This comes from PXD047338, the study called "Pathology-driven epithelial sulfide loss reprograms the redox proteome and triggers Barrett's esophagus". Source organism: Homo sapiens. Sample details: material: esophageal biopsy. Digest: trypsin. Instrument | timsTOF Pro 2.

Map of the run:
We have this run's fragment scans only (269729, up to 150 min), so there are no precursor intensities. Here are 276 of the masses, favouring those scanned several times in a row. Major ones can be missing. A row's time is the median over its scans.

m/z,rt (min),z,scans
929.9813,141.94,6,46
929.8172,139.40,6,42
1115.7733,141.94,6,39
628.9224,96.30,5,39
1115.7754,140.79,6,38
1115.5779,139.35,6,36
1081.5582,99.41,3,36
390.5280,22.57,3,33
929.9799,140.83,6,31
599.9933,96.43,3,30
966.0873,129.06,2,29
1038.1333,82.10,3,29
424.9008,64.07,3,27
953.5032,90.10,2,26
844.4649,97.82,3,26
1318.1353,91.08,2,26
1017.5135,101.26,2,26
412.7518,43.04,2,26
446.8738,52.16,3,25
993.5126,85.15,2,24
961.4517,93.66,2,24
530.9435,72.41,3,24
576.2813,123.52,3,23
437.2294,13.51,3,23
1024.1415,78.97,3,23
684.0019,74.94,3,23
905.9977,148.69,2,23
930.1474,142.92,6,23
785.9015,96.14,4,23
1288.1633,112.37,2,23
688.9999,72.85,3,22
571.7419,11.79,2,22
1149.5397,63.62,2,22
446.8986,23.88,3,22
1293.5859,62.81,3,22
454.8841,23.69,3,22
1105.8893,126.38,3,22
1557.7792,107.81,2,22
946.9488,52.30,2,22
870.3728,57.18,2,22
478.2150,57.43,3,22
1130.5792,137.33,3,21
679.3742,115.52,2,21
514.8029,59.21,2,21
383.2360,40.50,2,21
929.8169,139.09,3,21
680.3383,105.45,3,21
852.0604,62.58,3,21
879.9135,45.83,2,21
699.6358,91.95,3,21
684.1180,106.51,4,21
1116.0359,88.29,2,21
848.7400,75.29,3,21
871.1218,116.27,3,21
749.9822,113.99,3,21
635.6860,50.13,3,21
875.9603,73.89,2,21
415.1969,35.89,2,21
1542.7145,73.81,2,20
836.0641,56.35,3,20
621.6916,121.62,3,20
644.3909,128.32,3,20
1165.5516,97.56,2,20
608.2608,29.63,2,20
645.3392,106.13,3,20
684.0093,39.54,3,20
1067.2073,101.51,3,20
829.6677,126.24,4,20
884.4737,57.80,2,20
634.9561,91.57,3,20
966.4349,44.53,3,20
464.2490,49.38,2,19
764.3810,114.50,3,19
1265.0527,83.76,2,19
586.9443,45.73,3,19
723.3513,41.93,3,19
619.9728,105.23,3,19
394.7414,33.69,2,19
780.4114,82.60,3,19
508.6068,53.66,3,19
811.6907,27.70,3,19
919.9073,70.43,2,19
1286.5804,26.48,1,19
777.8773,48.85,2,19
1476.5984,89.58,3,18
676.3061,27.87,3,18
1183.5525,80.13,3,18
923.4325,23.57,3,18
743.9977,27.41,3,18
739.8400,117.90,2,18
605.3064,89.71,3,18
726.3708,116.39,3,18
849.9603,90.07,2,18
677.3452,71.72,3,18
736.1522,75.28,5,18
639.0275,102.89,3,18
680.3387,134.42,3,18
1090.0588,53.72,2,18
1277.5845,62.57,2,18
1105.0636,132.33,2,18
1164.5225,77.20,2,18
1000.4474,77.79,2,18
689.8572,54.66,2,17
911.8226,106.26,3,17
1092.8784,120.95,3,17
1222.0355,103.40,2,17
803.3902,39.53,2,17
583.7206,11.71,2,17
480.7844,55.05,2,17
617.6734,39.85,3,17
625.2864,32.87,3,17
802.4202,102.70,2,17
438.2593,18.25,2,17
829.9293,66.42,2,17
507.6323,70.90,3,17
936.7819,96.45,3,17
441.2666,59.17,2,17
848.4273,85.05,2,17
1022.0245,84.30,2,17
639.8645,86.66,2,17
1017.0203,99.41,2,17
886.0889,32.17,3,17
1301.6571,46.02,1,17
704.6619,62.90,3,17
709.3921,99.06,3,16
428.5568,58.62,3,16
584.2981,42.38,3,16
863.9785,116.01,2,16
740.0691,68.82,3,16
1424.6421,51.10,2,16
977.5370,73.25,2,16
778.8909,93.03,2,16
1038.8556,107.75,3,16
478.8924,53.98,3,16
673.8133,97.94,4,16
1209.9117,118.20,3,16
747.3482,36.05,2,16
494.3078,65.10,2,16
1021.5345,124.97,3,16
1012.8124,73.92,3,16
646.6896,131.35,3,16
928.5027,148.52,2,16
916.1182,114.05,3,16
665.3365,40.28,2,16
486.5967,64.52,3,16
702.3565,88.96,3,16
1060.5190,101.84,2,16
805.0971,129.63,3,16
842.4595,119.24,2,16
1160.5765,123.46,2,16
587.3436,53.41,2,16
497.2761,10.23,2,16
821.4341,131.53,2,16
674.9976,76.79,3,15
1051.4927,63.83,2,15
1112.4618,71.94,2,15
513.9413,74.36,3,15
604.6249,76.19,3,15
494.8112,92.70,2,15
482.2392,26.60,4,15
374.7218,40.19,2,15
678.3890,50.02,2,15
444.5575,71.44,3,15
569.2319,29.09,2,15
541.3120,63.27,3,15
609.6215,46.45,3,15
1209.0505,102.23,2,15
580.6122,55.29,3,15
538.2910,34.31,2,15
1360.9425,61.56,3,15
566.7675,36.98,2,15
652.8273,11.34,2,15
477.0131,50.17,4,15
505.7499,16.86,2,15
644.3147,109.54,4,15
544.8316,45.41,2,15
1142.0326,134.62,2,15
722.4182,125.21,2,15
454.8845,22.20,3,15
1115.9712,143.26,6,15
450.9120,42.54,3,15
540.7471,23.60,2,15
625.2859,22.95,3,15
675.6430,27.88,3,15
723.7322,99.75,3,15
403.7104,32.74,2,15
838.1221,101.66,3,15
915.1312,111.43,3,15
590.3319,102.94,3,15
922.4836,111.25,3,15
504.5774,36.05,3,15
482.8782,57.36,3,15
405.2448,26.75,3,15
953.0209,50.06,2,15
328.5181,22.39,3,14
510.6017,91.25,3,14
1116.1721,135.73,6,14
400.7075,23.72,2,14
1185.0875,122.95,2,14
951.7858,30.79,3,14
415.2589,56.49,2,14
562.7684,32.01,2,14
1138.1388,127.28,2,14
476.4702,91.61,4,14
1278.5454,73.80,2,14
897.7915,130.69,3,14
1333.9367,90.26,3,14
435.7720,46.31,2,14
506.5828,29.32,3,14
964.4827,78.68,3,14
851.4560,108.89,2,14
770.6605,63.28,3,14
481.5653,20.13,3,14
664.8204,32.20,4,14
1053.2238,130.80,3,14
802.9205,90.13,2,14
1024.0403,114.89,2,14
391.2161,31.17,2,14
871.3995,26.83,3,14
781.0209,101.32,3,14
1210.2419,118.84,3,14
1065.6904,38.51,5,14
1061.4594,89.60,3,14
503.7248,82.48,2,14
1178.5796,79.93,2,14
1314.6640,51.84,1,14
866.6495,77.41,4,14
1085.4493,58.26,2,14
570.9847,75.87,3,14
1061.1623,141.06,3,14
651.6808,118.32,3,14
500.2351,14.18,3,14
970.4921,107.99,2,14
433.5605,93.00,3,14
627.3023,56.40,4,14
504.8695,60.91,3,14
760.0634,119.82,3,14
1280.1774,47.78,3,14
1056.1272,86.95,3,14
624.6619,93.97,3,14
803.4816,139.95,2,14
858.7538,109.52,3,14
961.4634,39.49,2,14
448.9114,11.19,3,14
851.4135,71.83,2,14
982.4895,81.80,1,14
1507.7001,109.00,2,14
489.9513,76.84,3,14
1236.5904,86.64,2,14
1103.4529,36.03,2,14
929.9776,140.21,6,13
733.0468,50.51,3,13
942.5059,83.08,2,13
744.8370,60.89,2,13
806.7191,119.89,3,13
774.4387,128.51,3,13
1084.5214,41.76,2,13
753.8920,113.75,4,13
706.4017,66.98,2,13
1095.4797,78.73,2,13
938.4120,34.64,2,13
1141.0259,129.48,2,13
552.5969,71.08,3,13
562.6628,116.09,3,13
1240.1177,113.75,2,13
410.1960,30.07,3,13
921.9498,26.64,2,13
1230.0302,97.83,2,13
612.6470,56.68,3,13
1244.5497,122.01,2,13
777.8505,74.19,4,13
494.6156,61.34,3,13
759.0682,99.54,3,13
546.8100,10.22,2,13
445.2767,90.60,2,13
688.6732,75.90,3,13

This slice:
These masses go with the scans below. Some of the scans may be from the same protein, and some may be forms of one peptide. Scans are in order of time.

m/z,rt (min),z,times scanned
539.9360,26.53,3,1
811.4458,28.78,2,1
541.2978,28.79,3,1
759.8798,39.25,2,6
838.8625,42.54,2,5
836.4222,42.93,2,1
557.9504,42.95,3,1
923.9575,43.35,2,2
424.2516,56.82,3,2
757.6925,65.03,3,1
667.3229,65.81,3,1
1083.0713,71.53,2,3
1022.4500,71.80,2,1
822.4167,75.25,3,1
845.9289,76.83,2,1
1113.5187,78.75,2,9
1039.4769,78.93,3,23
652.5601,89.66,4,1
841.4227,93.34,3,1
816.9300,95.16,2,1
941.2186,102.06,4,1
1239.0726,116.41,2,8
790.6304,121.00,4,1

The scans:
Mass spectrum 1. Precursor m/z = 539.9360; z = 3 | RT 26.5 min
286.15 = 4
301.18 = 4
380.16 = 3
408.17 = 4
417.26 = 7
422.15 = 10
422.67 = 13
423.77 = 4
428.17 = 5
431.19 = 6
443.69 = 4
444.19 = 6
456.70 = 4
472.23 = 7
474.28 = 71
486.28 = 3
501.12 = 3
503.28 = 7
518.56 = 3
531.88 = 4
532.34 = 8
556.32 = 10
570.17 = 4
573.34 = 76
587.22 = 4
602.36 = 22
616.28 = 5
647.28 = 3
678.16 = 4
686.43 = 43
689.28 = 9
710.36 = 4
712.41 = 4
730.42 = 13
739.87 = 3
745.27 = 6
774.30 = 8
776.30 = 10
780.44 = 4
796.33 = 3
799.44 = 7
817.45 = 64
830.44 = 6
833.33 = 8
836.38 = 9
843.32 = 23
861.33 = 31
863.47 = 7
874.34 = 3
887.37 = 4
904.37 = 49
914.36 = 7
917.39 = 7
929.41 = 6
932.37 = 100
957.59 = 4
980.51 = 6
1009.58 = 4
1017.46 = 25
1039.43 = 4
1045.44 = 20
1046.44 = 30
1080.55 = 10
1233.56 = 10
Assigned peaks: 573.34 y5 | 686.43 y6 | 932.37 b8 | 1233.56 b11
Putative peptide: QSMMPDELLTSLPR
Certainty: 60%
Also possible: none
From: CASP8-associated protein 2 (CASP8AP2, Q9UKL3), if the peptide is right

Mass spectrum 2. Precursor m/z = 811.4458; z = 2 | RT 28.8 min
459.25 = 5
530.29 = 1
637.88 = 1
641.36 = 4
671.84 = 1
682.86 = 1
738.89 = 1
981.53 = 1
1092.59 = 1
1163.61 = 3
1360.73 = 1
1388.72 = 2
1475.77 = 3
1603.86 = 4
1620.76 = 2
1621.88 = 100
Assigned peaks: 459.25 y4 | 530.29 y5 | 981.53 y10 | 1092.59 b10 | 1163.61 b11 | 1388.72 b13 | 1475.77 b14 | 1360.73 a13 | 1621.88 prec
Putative peptide: FLSHRPGPTVAPQSK
Certainty: 90%
Also possible: none
From: Uncharacterized protein C6orf132 (C6orf132, Q5T0Z8)

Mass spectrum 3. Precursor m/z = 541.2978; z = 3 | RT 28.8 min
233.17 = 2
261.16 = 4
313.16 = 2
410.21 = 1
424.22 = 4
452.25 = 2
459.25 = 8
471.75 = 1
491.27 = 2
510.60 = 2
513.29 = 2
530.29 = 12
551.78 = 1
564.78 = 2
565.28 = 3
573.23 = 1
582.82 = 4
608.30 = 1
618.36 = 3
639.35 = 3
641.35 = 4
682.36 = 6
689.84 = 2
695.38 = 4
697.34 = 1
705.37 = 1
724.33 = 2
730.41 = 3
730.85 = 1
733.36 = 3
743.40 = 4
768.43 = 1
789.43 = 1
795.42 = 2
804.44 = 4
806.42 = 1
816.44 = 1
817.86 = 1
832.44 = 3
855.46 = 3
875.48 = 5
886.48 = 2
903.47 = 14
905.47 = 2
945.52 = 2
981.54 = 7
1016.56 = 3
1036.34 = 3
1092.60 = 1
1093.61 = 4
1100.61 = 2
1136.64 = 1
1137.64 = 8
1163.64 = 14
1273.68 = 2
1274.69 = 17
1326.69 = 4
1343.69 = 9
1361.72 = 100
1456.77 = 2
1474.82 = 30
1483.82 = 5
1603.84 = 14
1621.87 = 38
Same neutral mass as scan 2, in a different charge state and at about the same time. The peaks in common include scan 2's b10, y4, y5 and y10.
Assigned peaks: 459.25 y4 | 530.29 y5 | 730.41 y7 | 981.54 y10 | 491.27 y10++ | 1137.64 y11 | 1274.69 y12 | 1361.72 y13 | 1474.82 y14 | 261.16 b2 | 641.35 b5 | 795.42 b7 | 1092.60 b10 | 1163.64 b11 | 452.25 internal PGPTV
Putative peptide: FLSHRPGPTVAPQSK
Certainty: 99%
Also possible: none
From: Uncharacterized protein C6orf132 (C6orf132, Q5T0Z8)

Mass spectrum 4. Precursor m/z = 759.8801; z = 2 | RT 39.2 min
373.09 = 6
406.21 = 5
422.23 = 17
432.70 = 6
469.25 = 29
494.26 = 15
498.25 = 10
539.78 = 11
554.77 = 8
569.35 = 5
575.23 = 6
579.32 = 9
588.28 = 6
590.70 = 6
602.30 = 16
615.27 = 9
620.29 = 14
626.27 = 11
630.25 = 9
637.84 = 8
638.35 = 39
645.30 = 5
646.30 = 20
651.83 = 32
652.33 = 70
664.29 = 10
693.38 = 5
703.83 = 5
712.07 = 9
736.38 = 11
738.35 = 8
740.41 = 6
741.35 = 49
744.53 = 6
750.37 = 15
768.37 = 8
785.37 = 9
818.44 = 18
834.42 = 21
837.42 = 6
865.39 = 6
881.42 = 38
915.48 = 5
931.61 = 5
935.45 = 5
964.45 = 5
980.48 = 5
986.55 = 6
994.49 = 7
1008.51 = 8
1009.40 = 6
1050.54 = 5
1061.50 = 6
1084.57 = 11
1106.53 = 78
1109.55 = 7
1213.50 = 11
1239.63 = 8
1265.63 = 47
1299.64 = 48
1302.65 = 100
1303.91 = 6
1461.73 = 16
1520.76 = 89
Assigned peaks: 638.35 y6 | 1050.54 y10 | 1461.73 y14 | 469.25 b5 | 750.37 b8 | 881.42 b9 | 1106.53 b11 | 602.30 b12++ | 1302.65 b13 | 651.83 b13++ | 935.45 y9-H2O | 432.70 b9-NH3++
Putative peptide: GGKPEPP[+15.9949]AMPQPVPT
Certainty: 50%
Also possible: GGKPEP[+15.9949]PAMPQPVPT 30%; GGKPEPPAM[+15.9949]PQPVPT 15%
From: Small ribosomal subunit protein uS3 (RPS3, P23396)

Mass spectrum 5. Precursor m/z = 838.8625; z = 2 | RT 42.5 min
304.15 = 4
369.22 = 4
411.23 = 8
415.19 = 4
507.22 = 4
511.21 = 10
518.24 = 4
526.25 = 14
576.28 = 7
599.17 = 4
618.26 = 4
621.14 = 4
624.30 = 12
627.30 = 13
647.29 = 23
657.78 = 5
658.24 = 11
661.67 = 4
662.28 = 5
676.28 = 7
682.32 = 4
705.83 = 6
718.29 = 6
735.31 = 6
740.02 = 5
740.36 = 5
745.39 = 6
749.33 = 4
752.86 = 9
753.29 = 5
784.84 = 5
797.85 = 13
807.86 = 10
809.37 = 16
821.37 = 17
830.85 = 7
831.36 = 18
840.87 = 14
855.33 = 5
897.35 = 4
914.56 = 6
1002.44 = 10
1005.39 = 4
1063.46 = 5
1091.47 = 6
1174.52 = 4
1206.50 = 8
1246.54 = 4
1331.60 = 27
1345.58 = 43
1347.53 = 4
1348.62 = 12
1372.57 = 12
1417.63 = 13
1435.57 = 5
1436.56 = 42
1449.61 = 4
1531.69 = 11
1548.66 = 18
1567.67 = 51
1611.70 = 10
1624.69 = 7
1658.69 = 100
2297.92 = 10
Assigned peaks: 411.23 y3 | 526.25 y4 | 627.30 y5 | 1002.44 y8 | 1206.50 y10 | 1435.57 y13 | 718.29 y13++ | 1548.66 y14 | 511.21 b6-NH3 | 658.24 b7-NH3
Putative peptide: QIGGDGM[+15.9949]M[+15.9949]DITDTYK
Certainty: 90%
Also possible: none
From: Coagulation factor XIII A chain (F13A1, P00488)

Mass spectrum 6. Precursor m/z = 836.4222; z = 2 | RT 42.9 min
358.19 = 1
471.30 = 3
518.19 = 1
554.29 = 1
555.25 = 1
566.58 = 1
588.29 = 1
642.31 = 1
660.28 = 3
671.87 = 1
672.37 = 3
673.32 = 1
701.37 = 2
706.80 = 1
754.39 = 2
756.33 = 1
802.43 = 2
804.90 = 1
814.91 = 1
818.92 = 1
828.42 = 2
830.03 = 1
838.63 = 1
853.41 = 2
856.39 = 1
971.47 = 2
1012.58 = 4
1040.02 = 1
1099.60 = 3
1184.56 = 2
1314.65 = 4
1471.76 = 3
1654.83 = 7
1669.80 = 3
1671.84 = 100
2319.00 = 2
Assigned peaks: 471.30 y4 | 701.37 y6 | 802.43 y7 | 1012.58 y9 | 1099.60 y10 | 671.87 y12++ | 1471.76 y13 | 660.28 b6 | 971.47 b9 | 1314.65 b12 | 555.25 b5-H2O | 853.41 b8-NH3 | 1671.84 prec
Putative peptide: EAEKDSPLTTEIPNK
Certainty: 99%
Also possible: none
From: Uncharacterized protein C6orf132 (C6orf132, Q5T0Z8)

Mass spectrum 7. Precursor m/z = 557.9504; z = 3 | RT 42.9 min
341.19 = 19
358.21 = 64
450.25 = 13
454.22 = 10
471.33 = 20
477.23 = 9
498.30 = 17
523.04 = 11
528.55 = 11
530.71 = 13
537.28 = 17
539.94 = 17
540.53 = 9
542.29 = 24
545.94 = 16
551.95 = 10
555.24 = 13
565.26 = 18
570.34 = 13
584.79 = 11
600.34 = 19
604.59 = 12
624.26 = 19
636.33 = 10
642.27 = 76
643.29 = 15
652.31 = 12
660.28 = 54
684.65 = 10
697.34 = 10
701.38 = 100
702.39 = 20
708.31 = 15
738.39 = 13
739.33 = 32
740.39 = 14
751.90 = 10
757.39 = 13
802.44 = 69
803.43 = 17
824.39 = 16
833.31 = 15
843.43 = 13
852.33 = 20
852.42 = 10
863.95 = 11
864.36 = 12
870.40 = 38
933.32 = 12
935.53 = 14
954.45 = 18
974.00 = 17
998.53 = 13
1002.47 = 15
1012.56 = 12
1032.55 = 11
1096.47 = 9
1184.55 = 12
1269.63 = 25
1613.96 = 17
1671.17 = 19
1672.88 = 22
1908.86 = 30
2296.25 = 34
Same neutral mass as scan 6, in a different charge state and at about the same time. Shared peaks include scan 6's b6, y6, y7 and y9.
Assigned peaks: 358.21 y3 | 600.34 y5 | 701.38 y6 | 802.44 y7 | 1012.56 y9 | 660.28 b6 | 870.40 b8 | 341.19 y3-NH3 | 555.24 b5-H2O | 642.27 b6-H2O | 739.33 b7-H2O | 852.42 b8-H2O | 954.45 b9-NH3 | 477.23 b9-H2O++ | 1184.55 b11-NH3 | 697.34 b13-H2O++ | 551.95 prec-H2O+++
Putative peptide: EAEKDSPLTTEIPNK
Certainty: 90%
Also possible: none
From: Uncharacterized protein C6orf132 (C6orf132, Q5T0Z8)

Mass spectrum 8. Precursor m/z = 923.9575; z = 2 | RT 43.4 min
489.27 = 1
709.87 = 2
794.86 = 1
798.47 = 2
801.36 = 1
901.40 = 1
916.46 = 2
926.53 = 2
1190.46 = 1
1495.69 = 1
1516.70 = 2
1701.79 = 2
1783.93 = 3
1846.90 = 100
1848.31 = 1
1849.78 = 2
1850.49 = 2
Assigned peaks: 798.47 y7 | 709.87 y12++ | 801.36 b7 | 1516.70 b13 | 1846.90 prec
Putative peptide: AVEEEDKM[+15.9949]TPEQLAIK
Certainty: 90%
Also possible: none
From: 26S proteasome non-ATPase regulatory subunit 14 (PSMD14, O00487)

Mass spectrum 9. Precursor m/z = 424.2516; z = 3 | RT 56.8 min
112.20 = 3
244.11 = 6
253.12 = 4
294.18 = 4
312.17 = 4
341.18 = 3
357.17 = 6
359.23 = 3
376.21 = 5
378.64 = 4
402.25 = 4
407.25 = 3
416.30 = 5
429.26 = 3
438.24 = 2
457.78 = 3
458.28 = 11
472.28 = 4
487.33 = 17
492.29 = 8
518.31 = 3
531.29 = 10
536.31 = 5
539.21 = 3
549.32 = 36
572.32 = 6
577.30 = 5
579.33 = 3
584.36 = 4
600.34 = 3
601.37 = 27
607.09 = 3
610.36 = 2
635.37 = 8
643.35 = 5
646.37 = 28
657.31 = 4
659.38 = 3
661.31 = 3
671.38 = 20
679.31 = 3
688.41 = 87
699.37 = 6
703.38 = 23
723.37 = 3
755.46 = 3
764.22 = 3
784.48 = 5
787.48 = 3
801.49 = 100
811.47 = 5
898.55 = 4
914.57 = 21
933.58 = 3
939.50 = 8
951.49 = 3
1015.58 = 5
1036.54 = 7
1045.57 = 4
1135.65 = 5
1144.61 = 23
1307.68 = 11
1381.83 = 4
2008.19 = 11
Assigned peaks: 416.30 y3 | 487.33 y4 | 601.37 y5 | 688.41 y6 | 801.49 y7 | 914.57 y8 | 579.33 y10++ | 357.17 b3 | 671.38 y6-NH3
Putative peptide: INEILSNALKR
Certainty: 99%
Also possible: none
From: Heterogeneous nuclear ribonucleoprotein M (HNRNPM, P52272)

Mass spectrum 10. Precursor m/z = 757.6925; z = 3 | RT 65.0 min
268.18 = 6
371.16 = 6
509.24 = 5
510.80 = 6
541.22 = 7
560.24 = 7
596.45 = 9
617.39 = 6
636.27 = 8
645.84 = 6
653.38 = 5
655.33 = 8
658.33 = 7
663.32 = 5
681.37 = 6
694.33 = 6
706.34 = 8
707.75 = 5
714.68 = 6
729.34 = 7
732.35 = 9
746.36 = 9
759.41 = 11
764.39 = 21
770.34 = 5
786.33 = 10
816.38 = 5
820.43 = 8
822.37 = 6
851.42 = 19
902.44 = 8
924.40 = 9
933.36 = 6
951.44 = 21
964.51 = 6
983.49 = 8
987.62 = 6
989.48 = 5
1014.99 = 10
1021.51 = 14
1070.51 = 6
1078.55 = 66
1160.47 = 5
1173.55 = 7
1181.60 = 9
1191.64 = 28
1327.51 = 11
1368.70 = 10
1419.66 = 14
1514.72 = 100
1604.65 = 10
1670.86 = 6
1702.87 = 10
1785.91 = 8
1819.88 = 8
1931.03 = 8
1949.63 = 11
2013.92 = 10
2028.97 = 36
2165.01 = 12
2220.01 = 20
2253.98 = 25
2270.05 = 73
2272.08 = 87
Assigned peaks: 764.39 y6 | 851.42 y7 | 964.51 y8 | 1021.51 y9 | 1078.55 y10 | 1191.64 y11 | 1670.86 y15 | 1785.91 y16 | 2028.97 y18 | 1014.99 y18++ | 371.16 b3 | 786.33 b7 | 933.36 b8 | 1070.51 y19-NH3++
Putative peptide: NQQDDGKM[+15.9949]FIGGLSWDTSKK
Certainty: 99%
Also possible: none
From: Heterogeneous nuclear ribonucleoprotein D-like (HNRNPDL, O14979)

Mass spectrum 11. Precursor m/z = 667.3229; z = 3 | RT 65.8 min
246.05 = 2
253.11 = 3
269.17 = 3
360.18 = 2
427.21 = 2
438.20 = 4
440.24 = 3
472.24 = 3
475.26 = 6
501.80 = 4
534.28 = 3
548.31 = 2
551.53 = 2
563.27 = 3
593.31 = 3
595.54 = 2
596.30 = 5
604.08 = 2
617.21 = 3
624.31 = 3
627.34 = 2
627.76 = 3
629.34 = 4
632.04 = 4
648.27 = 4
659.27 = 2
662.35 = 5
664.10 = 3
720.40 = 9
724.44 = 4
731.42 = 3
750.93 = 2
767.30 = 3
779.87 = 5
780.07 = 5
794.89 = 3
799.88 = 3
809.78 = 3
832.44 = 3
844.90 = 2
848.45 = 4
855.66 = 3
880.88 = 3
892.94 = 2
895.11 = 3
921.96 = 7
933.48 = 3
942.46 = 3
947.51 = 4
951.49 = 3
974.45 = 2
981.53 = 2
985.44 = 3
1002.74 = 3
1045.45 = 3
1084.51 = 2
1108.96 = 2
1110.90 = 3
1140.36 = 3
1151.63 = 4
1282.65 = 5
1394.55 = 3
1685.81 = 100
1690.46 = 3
Assigned peaks: 799.88 y13++ | 1685.81 y14 | 974.45 b8
Putative peptide: INSSWEKETPGERSHSR
Certainty: 60%
Also possible: none
From: CASP8-associated protein 2 (CASP8AP2, Q9UKL3), if the peptide is right

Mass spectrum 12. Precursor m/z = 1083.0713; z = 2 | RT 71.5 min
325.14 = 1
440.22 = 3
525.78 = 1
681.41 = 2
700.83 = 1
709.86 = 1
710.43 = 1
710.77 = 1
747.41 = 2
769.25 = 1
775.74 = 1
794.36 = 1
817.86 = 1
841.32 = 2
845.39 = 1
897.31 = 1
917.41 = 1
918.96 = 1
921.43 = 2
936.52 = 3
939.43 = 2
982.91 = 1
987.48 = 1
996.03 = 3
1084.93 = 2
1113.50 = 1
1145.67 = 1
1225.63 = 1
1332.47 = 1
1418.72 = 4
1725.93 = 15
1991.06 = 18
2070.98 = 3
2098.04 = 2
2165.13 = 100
Assigned peaks: 681.41 y6 | 936.52 y9 | 1418.72 y15 | 709.86 y15++ | 1725.93 y18 | 996.03 y21++ | 440.22 b5 | 747.41 b8 | 1991.06 b22
Putative peptide: SSPPAPPLPPGSGSPGTPQALPR
Certainty: 90%
Also possible: none
From: SH3 domain-binding protein 1 (SH3BP1, Q9Y3L3)

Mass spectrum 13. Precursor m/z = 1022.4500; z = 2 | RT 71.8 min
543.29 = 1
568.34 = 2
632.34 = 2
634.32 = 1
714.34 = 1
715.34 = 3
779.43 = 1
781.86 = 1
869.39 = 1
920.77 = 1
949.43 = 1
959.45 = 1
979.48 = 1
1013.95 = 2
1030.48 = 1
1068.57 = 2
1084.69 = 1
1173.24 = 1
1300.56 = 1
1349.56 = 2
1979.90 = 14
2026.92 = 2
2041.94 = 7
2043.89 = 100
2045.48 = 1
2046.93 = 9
Assigned peaks: 632.34 y5 | 714.34 y11++ | 568.34 y5-CH4SO | 1013.95 prec-NH3++ | 2043.89 prec
Putative peptide: SDWEVKEEM[+15.9949]DFPQLM[+15.9949]K
Certainty: 60%
Also possible: none
From: Eukaryotic translation initiation factor 3 subunit D (EIF3D, O15371), if the peptide is right

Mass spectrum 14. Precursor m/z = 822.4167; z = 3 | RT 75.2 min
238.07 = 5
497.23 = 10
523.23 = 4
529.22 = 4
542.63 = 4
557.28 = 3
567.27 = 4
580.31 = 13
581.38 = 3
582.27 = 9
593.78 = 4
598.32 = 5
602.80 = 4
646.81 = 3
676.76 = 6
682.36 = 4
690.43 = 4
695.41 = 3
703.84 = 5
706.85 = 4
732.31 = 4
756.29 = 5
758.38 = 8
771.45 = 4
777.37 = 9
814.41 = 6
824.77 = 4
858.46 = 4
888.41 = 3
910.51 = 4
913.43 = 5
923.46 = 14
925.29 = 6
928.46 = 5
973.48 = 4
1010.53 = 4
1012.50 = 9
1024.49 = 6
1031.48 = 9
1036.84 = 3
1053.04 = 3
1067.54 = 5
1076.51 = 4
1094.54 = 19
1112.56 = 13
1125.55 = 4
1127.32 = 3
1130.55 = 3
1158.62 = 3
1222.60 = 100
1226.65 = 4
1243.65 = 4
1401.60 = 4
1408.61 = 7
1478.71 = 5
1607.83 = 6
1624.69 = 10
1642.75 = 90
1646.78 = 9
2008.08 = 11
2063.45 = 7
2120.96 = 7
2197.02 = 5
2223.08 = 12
Assigned peaks: 923.46 y8 | 1024.49 y9 | 1125.55 y10 | 1222.60 y11 | 598.32 b7 | 928.46 b11 | 1130.55 b13 | 1243.65 b14 | 602.80 y11-H2O++ | 580.31 b7-H2O | 1112.56 b13-H2O
Putative peptide: ATSGPAIASTATTLPTTTSQLM[+15.9949]AEK
Certainty: 90%
Also possible: none
From: Uncharacterized protein C6orf132 (C6orf132, Q5T0Z8)

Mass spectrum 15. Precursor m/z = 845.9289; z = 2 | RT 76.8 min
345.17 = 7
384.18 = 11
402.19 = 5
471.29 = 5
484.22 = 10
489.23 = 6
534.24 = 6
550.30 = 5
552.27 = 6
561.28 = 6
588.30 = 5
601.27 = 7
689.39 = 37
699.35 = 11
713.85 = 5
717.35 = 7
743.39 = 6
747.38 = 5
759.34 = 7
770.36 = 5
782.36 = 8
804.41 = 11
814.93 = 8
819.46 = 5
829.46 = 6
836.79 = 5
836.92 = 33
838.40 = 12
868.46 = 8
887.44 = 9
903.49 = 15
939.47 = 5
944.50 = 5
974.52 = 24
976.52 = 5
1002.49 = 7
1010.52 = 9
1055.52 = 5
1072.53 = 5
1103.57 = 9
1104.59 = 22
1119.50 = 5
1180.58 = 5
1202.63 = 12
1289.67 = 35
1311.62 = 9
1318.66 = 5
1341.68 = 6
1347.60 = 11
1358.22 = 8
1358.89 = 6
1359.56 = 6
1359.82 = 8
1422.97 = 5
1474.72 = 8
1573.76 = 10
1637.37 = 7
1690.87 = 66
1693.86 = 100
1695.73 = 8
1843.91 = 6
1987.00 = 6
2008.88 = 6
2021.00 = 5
Assigned peaks: 689.39 y6 | 804.41 y7 | 903.49 y8 | 974.52 y9 | 1103.57 y10 | 1202.63 y11 | 1289.67 y12 | 402.19 b5 | 489.23 b6 | 588.30 b7 | 887.44 b10 | 384.18 b5-H2O | 770.36 b9-H2O | 1180.58 b13-H2O | 836.92 prec-H2O++ | 345.17 internal TGVS
Putative peptide: SGTGVSVEAVDPVFQAK
Certainty: 90%
Also possible: none
From: 26S proteasome non-ATPase regulatory subunit 14 (PSMD14, O00487)

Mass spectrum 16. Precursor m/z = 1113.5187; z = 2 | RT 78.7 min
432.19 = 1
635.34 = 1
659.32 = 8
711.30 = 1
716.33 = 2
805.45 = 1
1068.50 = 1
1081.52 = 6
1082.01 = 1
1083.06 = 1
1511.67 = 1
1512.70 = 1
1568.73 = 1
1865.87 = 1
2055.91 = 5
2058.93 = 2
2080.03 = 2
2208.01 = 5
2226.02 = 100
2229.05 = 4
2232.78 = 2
Assigned peaks: 635.34 y6 | 805.45 y8 | 2055.91 y21 | 432.19 b5 | 659.32 b7 | 716.33 b8 | 1081.52 prec-CH4SO++ | 2226.02 prec
Putative peptide: GIGM[+15.9949]GNIGPAGM[+31.9898]GMEGIGFGINK
Certainty: 20%
Also possible: GIGM[+15.9949]GNIGPAGMGM[+31.9898]EGIGFGINK 15%
From: Heterogeneous nuclear ribonucleoprotein M (HNRNPM, P52272), if the peptide is right

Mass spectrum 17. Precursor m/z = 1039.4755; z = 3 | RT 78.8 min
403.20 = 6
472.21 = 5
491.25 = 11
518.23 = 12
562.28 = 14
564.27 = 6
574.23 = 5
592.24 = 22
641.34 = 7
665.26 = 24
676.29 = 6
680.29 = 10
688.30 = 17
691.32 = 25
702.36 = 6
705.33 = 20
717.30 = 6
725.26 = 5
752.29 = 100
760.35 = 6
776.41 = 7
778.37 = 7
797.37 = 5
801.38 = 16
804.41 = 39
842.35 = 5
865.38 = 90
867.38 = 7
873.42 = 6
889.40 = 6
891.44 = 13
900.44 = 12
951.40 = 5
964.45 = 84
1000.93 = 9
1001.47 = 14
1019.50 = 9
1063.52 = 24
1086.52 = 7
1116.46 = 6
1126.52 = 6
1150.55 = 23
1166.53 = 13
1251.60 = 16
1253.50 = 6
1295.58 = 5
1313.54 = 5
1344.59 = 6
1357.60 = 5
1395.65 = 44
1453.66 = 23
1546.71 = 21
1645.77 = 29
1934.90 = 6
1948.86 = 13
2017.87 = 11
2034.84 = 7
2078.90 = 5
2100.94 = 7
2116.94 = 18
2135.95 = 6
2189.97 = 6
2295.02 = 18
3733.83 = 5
Assigned peaks: 403.20 y3 | 518.23 y4 | 665.26 y5 | 752.29 y6 | 865.38 y7 | 964.45 y8 | 1063.52 y9 | 1150.55 y10 | 1251.60 y11 | 1453.66 y13 | 2135.95 y19 | 1126.52 b20++ | 1357.60 b24++ | 688.30 y6-CH4SO | 801.38 y7-CH4SO | 867.38 b15-NH3++ | 1948.86 b17-H2O
Putative peptide: TLYE[+14.0157]MELSQMQSHASDTSVVLSM[+15.9949]DNNR
Certainty: 20%
Also possible: TLYEME[+14.0157]LSQMQSHASDTSVVLSM[+15.9949]DNNR 20%
From: Keratin, type II cytoskeletal 2 oral (KRT76, Q01546) (or a close relative), a common contaminant, if the peptide is right

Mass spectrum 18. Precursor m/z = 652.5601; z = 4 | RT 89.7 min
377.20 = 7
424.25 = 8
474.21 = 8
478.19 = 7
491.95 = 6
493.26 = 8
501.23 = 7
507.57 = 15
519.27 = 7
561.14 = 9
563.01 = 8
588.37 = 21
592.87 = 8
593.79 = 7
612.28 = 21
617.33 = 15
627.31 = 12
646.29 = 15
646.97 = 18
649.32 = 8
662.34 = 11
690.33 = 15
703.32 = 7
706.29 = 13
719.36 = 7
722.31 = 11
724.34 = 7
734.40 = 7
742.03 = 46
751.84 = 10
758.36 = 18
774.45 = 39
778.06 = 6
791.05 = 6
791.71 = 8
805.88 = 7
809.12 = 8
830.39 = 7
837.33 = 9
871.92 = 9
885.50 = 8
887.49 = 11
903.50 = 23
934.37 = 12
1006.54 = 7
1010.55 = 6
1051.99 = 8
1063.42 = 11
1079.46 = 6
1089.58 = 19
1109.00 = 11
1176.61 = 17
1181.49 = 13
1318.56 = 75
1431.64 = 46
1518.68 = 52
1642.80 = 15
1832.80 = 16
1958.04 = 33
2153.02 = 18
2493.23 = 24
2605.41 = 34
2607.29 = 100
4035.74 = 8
Assigned peaks: 588.37 y5 | 774.45 y6 | 903.50 y7 | 1089.58 y8 | 1176.61 y9 | 1642.80 y13 | 722.31 b6 | 837.33 b7 | 1181.49 b10 | 1318.56 b11 | 1431.64 b12 | 1518.68 b13 | 885.50 y7-H2O | 474.21 b8-H2O++
Putative peptide: SRFTDDDKTDHLSWEWNLTIK
Certainty: 99%
Also possible: none
From: Rho GDP-dissociation inhibitor 1 (ARHGDIA, P52565)

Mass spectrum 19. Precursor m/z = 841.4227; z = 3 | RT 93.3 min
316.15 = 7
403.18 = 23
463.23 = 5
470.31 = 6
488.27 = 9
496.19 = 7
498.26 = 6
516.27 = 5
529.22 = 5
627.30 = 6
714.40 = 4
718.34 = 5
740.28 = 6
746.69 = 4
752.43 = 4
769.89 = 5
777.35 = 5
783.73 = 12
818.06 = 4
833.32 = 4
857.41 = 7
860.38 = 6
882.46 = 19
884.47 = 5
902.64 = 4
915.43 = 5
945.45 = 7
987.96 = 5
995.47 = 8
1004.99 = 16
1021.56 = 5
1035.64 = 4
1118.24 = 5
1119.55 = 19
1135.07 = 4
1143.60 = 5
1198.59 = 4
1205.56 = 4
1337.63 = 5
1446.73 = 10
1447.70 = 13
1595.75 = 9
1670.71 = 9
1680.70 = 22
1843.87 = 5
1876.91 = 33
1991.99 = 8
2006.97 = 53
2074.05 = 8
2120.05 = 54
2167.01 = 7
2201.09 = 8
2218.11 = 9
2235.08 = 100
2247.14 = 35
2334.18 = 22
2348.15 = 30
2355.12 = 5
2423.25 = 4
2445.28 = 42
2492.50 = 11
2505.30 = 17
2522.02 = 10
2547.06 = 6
Assigned peaks: 1143.60 y9 | 1446.73 y12 | 882.46 y15++ | 2006.97 y17 | 2120.05 y18 | 2235.08 y19 | 2348.15 y20 | 403.18 b4 | 516.27 b5 | 995.47 y17-NH3++ | 498.26 b5-H2O | 627.30 b6-H2O
Putative peptide: SSIDIENGFISESQYTYALKEK
Certainty: 90%
Also possible: none
From: Complement factor H (CFH, P08603)

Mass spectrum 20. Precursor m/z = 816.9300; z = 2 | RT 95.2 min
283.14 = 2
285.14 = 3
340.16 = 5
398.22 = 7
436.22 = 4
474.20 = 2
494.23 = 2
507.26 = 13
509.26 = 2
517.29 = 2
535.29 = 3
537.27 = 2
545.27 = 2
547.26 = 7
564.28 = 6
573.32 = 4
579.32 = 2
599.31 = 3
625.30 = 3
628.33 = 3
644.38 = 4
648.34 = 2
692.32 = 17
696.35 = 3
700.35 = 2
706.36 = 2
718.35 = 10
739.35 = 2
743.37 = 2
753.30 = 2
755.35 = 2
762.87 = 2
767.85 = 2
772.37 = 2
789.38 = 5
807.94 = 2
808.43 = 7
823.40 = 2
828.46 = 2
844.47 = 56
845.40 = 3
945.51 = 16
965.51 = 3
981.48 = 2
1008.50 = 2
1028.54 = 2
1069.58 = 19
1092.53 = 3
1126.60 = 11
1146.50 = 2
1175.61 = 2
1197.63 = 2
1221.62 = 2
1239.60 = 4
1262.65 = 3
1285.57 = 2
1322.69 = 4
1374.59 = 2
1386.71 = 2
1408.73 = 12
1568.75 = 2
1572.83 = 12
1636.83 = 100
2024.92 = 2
Assigned peaks: 579.32 y5 | 844.47 y8 | 1069.58 y11 | 535.29 y11++ | 1126.60 y12 | 1197.63 y13 | 1408.73 y15 | 436.22 b4 | 507.26 b5 | 564.28 b6 | 718.35 b8 | 789.38 b9 | 696.35 y15-NH3++ | 700.35 b8-H2O | 772.37 b9-NH3 | 283.14 internal PNA | 340.16 internal PNAG
Putative peptide: [-17.0265]-QLPNAGPGAPPALGFSR
Certainty: 90%
Also possible: none
From: Uncharacterized protein C6orf132 (C6orf132, Q5T0Z8)

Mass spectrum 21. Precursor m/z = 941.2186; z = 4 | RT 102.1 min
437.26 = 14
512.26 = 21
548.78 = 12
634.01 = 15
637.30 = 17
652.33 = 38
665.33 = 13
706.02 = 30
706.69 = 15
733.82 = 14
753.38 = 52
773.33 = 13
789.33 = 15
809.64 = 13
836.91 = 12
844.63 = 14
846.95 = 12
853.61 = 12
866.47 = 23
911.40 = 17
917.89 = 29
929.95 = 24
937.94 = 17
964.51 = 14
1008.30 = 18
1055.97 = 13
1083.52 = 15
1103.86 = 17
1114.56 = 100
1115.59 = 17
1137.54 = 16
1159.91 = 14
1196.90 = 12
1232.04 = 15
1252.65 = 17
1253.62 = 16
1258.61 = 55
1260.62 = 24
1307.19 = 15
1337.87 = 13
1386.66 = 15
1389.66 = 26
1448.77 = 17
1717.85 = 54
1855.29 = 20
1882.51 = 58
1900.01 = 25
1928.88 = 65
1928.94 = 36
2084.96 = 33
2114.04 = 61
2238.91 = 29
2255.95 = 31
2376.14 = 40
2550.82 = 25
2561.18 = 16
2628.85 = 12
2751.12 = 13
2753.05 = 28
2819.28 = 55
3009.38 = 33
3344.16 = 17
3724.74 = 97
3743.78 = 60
Assigned peaks: 437.26 y3 | 652.33 y5 | 753.38 y6 | 866.47 y7 | 1114.56 y9 | 1258.61 y11 | 1386.66 y12 | 1252.65 b11 | 1717.85 b16 | 2114.04 b19 | 2376.14 b21 | 2561.18 b23 | 3009.38 b27 | 548.78 y9-H2O++
Putative peptide: EHSLIKPYQGVGSSSM[+15.9949]PLWDFQGSTM[+15.9949]LTSQYVR
Certainty: 90%
Also possible: none
From: Vesicular integral-membrane protein VIP36 (LMAN2, Q12907)

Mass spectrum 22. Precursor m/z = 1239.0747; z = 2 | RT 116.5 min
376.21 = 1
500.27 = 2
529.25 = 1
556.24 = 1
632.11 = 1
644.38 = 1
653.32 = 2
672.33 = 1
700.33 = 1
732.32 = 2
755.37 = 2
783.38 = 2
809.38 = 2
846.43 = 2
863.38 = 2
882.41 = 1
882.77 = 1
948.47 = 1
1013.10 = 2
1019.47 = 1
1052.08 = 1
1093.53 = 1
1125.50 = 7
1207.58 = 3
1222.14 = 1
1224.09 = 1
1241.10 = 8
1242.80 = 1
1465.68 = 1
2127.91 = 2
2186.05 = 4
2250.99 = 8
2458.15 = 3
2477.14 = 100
Assigned peaks: 653.32 y5 | 1125.50 y19++ | 700.33 b7 | 863.38 b8 | 2477.14 prec
Putative peptide: AGVPM[+15.9949]EVM[+31.9898]GLMLGEFVDDYTVR
Certainty: 25%
Also possible: AGVPM[+15.9949]EVMGLM[+31.9898]LGEFVDDYTVR 10%
From: 26S proteasome non-ATPase regulatory subunit 14 (PSMD14, O00487), if the peptide is right

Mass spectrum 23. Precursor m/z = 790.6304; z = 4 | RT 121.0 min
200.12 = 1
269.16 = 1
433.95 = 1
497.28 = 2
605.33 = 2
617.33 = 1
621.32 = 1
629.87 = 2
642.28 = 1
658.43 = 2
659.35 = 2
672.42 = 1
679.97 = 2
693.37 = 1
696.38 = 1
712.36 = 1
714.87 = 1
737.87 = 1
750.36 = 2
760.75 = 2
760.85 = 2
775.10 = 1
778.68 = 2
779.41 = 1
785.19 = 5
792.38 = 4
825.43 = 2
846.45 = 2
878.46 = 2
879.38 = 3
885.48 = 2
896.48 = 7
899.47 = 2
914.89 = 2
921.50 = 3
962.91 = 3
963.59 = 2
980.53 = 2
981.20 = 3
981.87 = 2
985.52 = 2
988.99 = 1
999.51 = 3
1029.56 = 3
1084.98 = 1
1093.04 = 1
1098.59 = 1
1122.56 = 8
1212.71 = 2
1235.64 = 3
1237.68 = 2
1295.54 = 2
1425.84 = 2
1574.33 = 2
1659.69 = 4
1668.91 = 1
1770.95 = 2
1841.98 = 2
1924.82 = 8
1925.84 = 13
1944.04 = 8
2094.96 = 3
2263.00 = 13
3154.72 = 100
Assigned peaks: 1924.82 y18 | 962.91 y18++ | 642.28 y18+++ | 679.97 y19+++ | 712.36 b5 | 825.43 b6 | 896.48 b7 | 1122.56 b9 | 1235.64 b10 | 878.46 b7-H2O | 693.37 b12-H2O++
Putative peptide: FRFNFLAPELPAVSEFSTSETM[+15.9949]GHSADR
Certainty: 60%
Also possible: none
From: Trifunctional enzyme subunit beta, mitochondrial (HADHB, P55084), if the peptide is right

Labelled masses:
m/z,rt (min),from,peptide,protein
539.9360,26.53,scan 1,QSMMPDELLTSLPR (uncertain),"CASP8AP2, if the peptide is right"
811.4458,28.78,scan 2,FLSHRPGPTVAPQSK,C6orf132
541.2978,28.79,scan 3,FLSHRPGPTVAPQSK,C6orf132
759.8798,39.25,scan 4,GGKPEPP[+15.9949]AMPQPVPT (site uncertain),RPS3
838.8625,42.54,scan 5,QIGGDGM[+15.9949]M[+15.9949]DITDTYK,F13A1
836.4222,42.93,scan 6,EAEKDSPLTTEIPNK,C6orf132
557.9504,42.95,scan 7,EAEKDSPLTTEIPNK,C6orf132
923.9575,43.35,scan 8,AVEEEDKM[+15.9949]TPEQLAIK,PSMD14
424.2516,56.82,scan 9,INEILSNALKR,HNRNPM
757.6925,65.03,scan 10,NQQDDGKM[+15.9949]FIGGLSWDTSKK,HNRNPDL
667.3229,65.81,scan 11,INSSWEKETPGERSHSR (uncertain),"CASP8AP2, if the peptide is right"
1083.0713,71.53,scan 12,SSPPAPPLPPGSGSPGTPQALPR,SH3BP1
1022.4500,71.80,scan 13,SDWEVKEEM[+15.9949]DFPQLM[+15.9949]K (uncertain),"EIF3D, if the peptide is right"
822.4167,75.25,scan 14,ATSGPAIASTATTLPTTTSQLM[+15.9949]AEK,C6orf132
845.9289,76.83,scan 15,SGTGVSVEAVDPVFQAK,PSMD14
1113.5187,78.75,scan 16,GIGM[+15.9949]GNIGPAGM[+31.9898]GMEGIGFGINK (only a guess),"HNRNPM, if the peptide is right"
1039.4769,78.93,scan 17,TLYE[+14.0157]MELSQMQSHASDTSVVLSM[+15.9949]DNNR (only a guess),"KRT76 (or a close relative), a contaminant, if the peptide is right"
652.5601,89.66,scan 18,SRFTDDDKTDHLSWEWNLTIK,ARHGDIA
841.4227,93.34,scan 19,SSIDIENGFISESQYTYALKEK,CFH
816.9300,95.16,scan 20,[-17.0265]-QLPNAGPGAPPALGFSR,C6orf132
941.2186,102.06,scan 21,EHSLIKPYQGVGSSSM[+15.9949]PLWDFQGSTM[+15.9949]LTSQYVR,LMAN2
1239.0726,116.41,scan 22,AGVPM[+15.9949]EVM[+31.9898]GLMLGEFVDDYTVR (only a guess),"PSMD14, if the peptide is right"
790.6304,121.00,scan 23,FRFNFLAPELPAVSEFSTSETM[+15.9949]GHSADR (uncertain),"HADHB, if the peptide is right"

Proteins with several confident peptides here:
- Scans 2, 3, 6, 7, 14 and 20: 4 peptides of Uncharacterized protein C6orf132 (C6orf132, Q5T0Z8). These scans cover residues 487-501, 685-709, 901-915 and 1022-1038 of its 1188 residues.
- Scans 8 and 15: 2 peptides of 26S proteasome non-ATPase regulatory subunit 14 (PSMD14, O00487). These scans cover residues 78-94 and 258-273 of its 310 residues. Scan 22 may belong here too.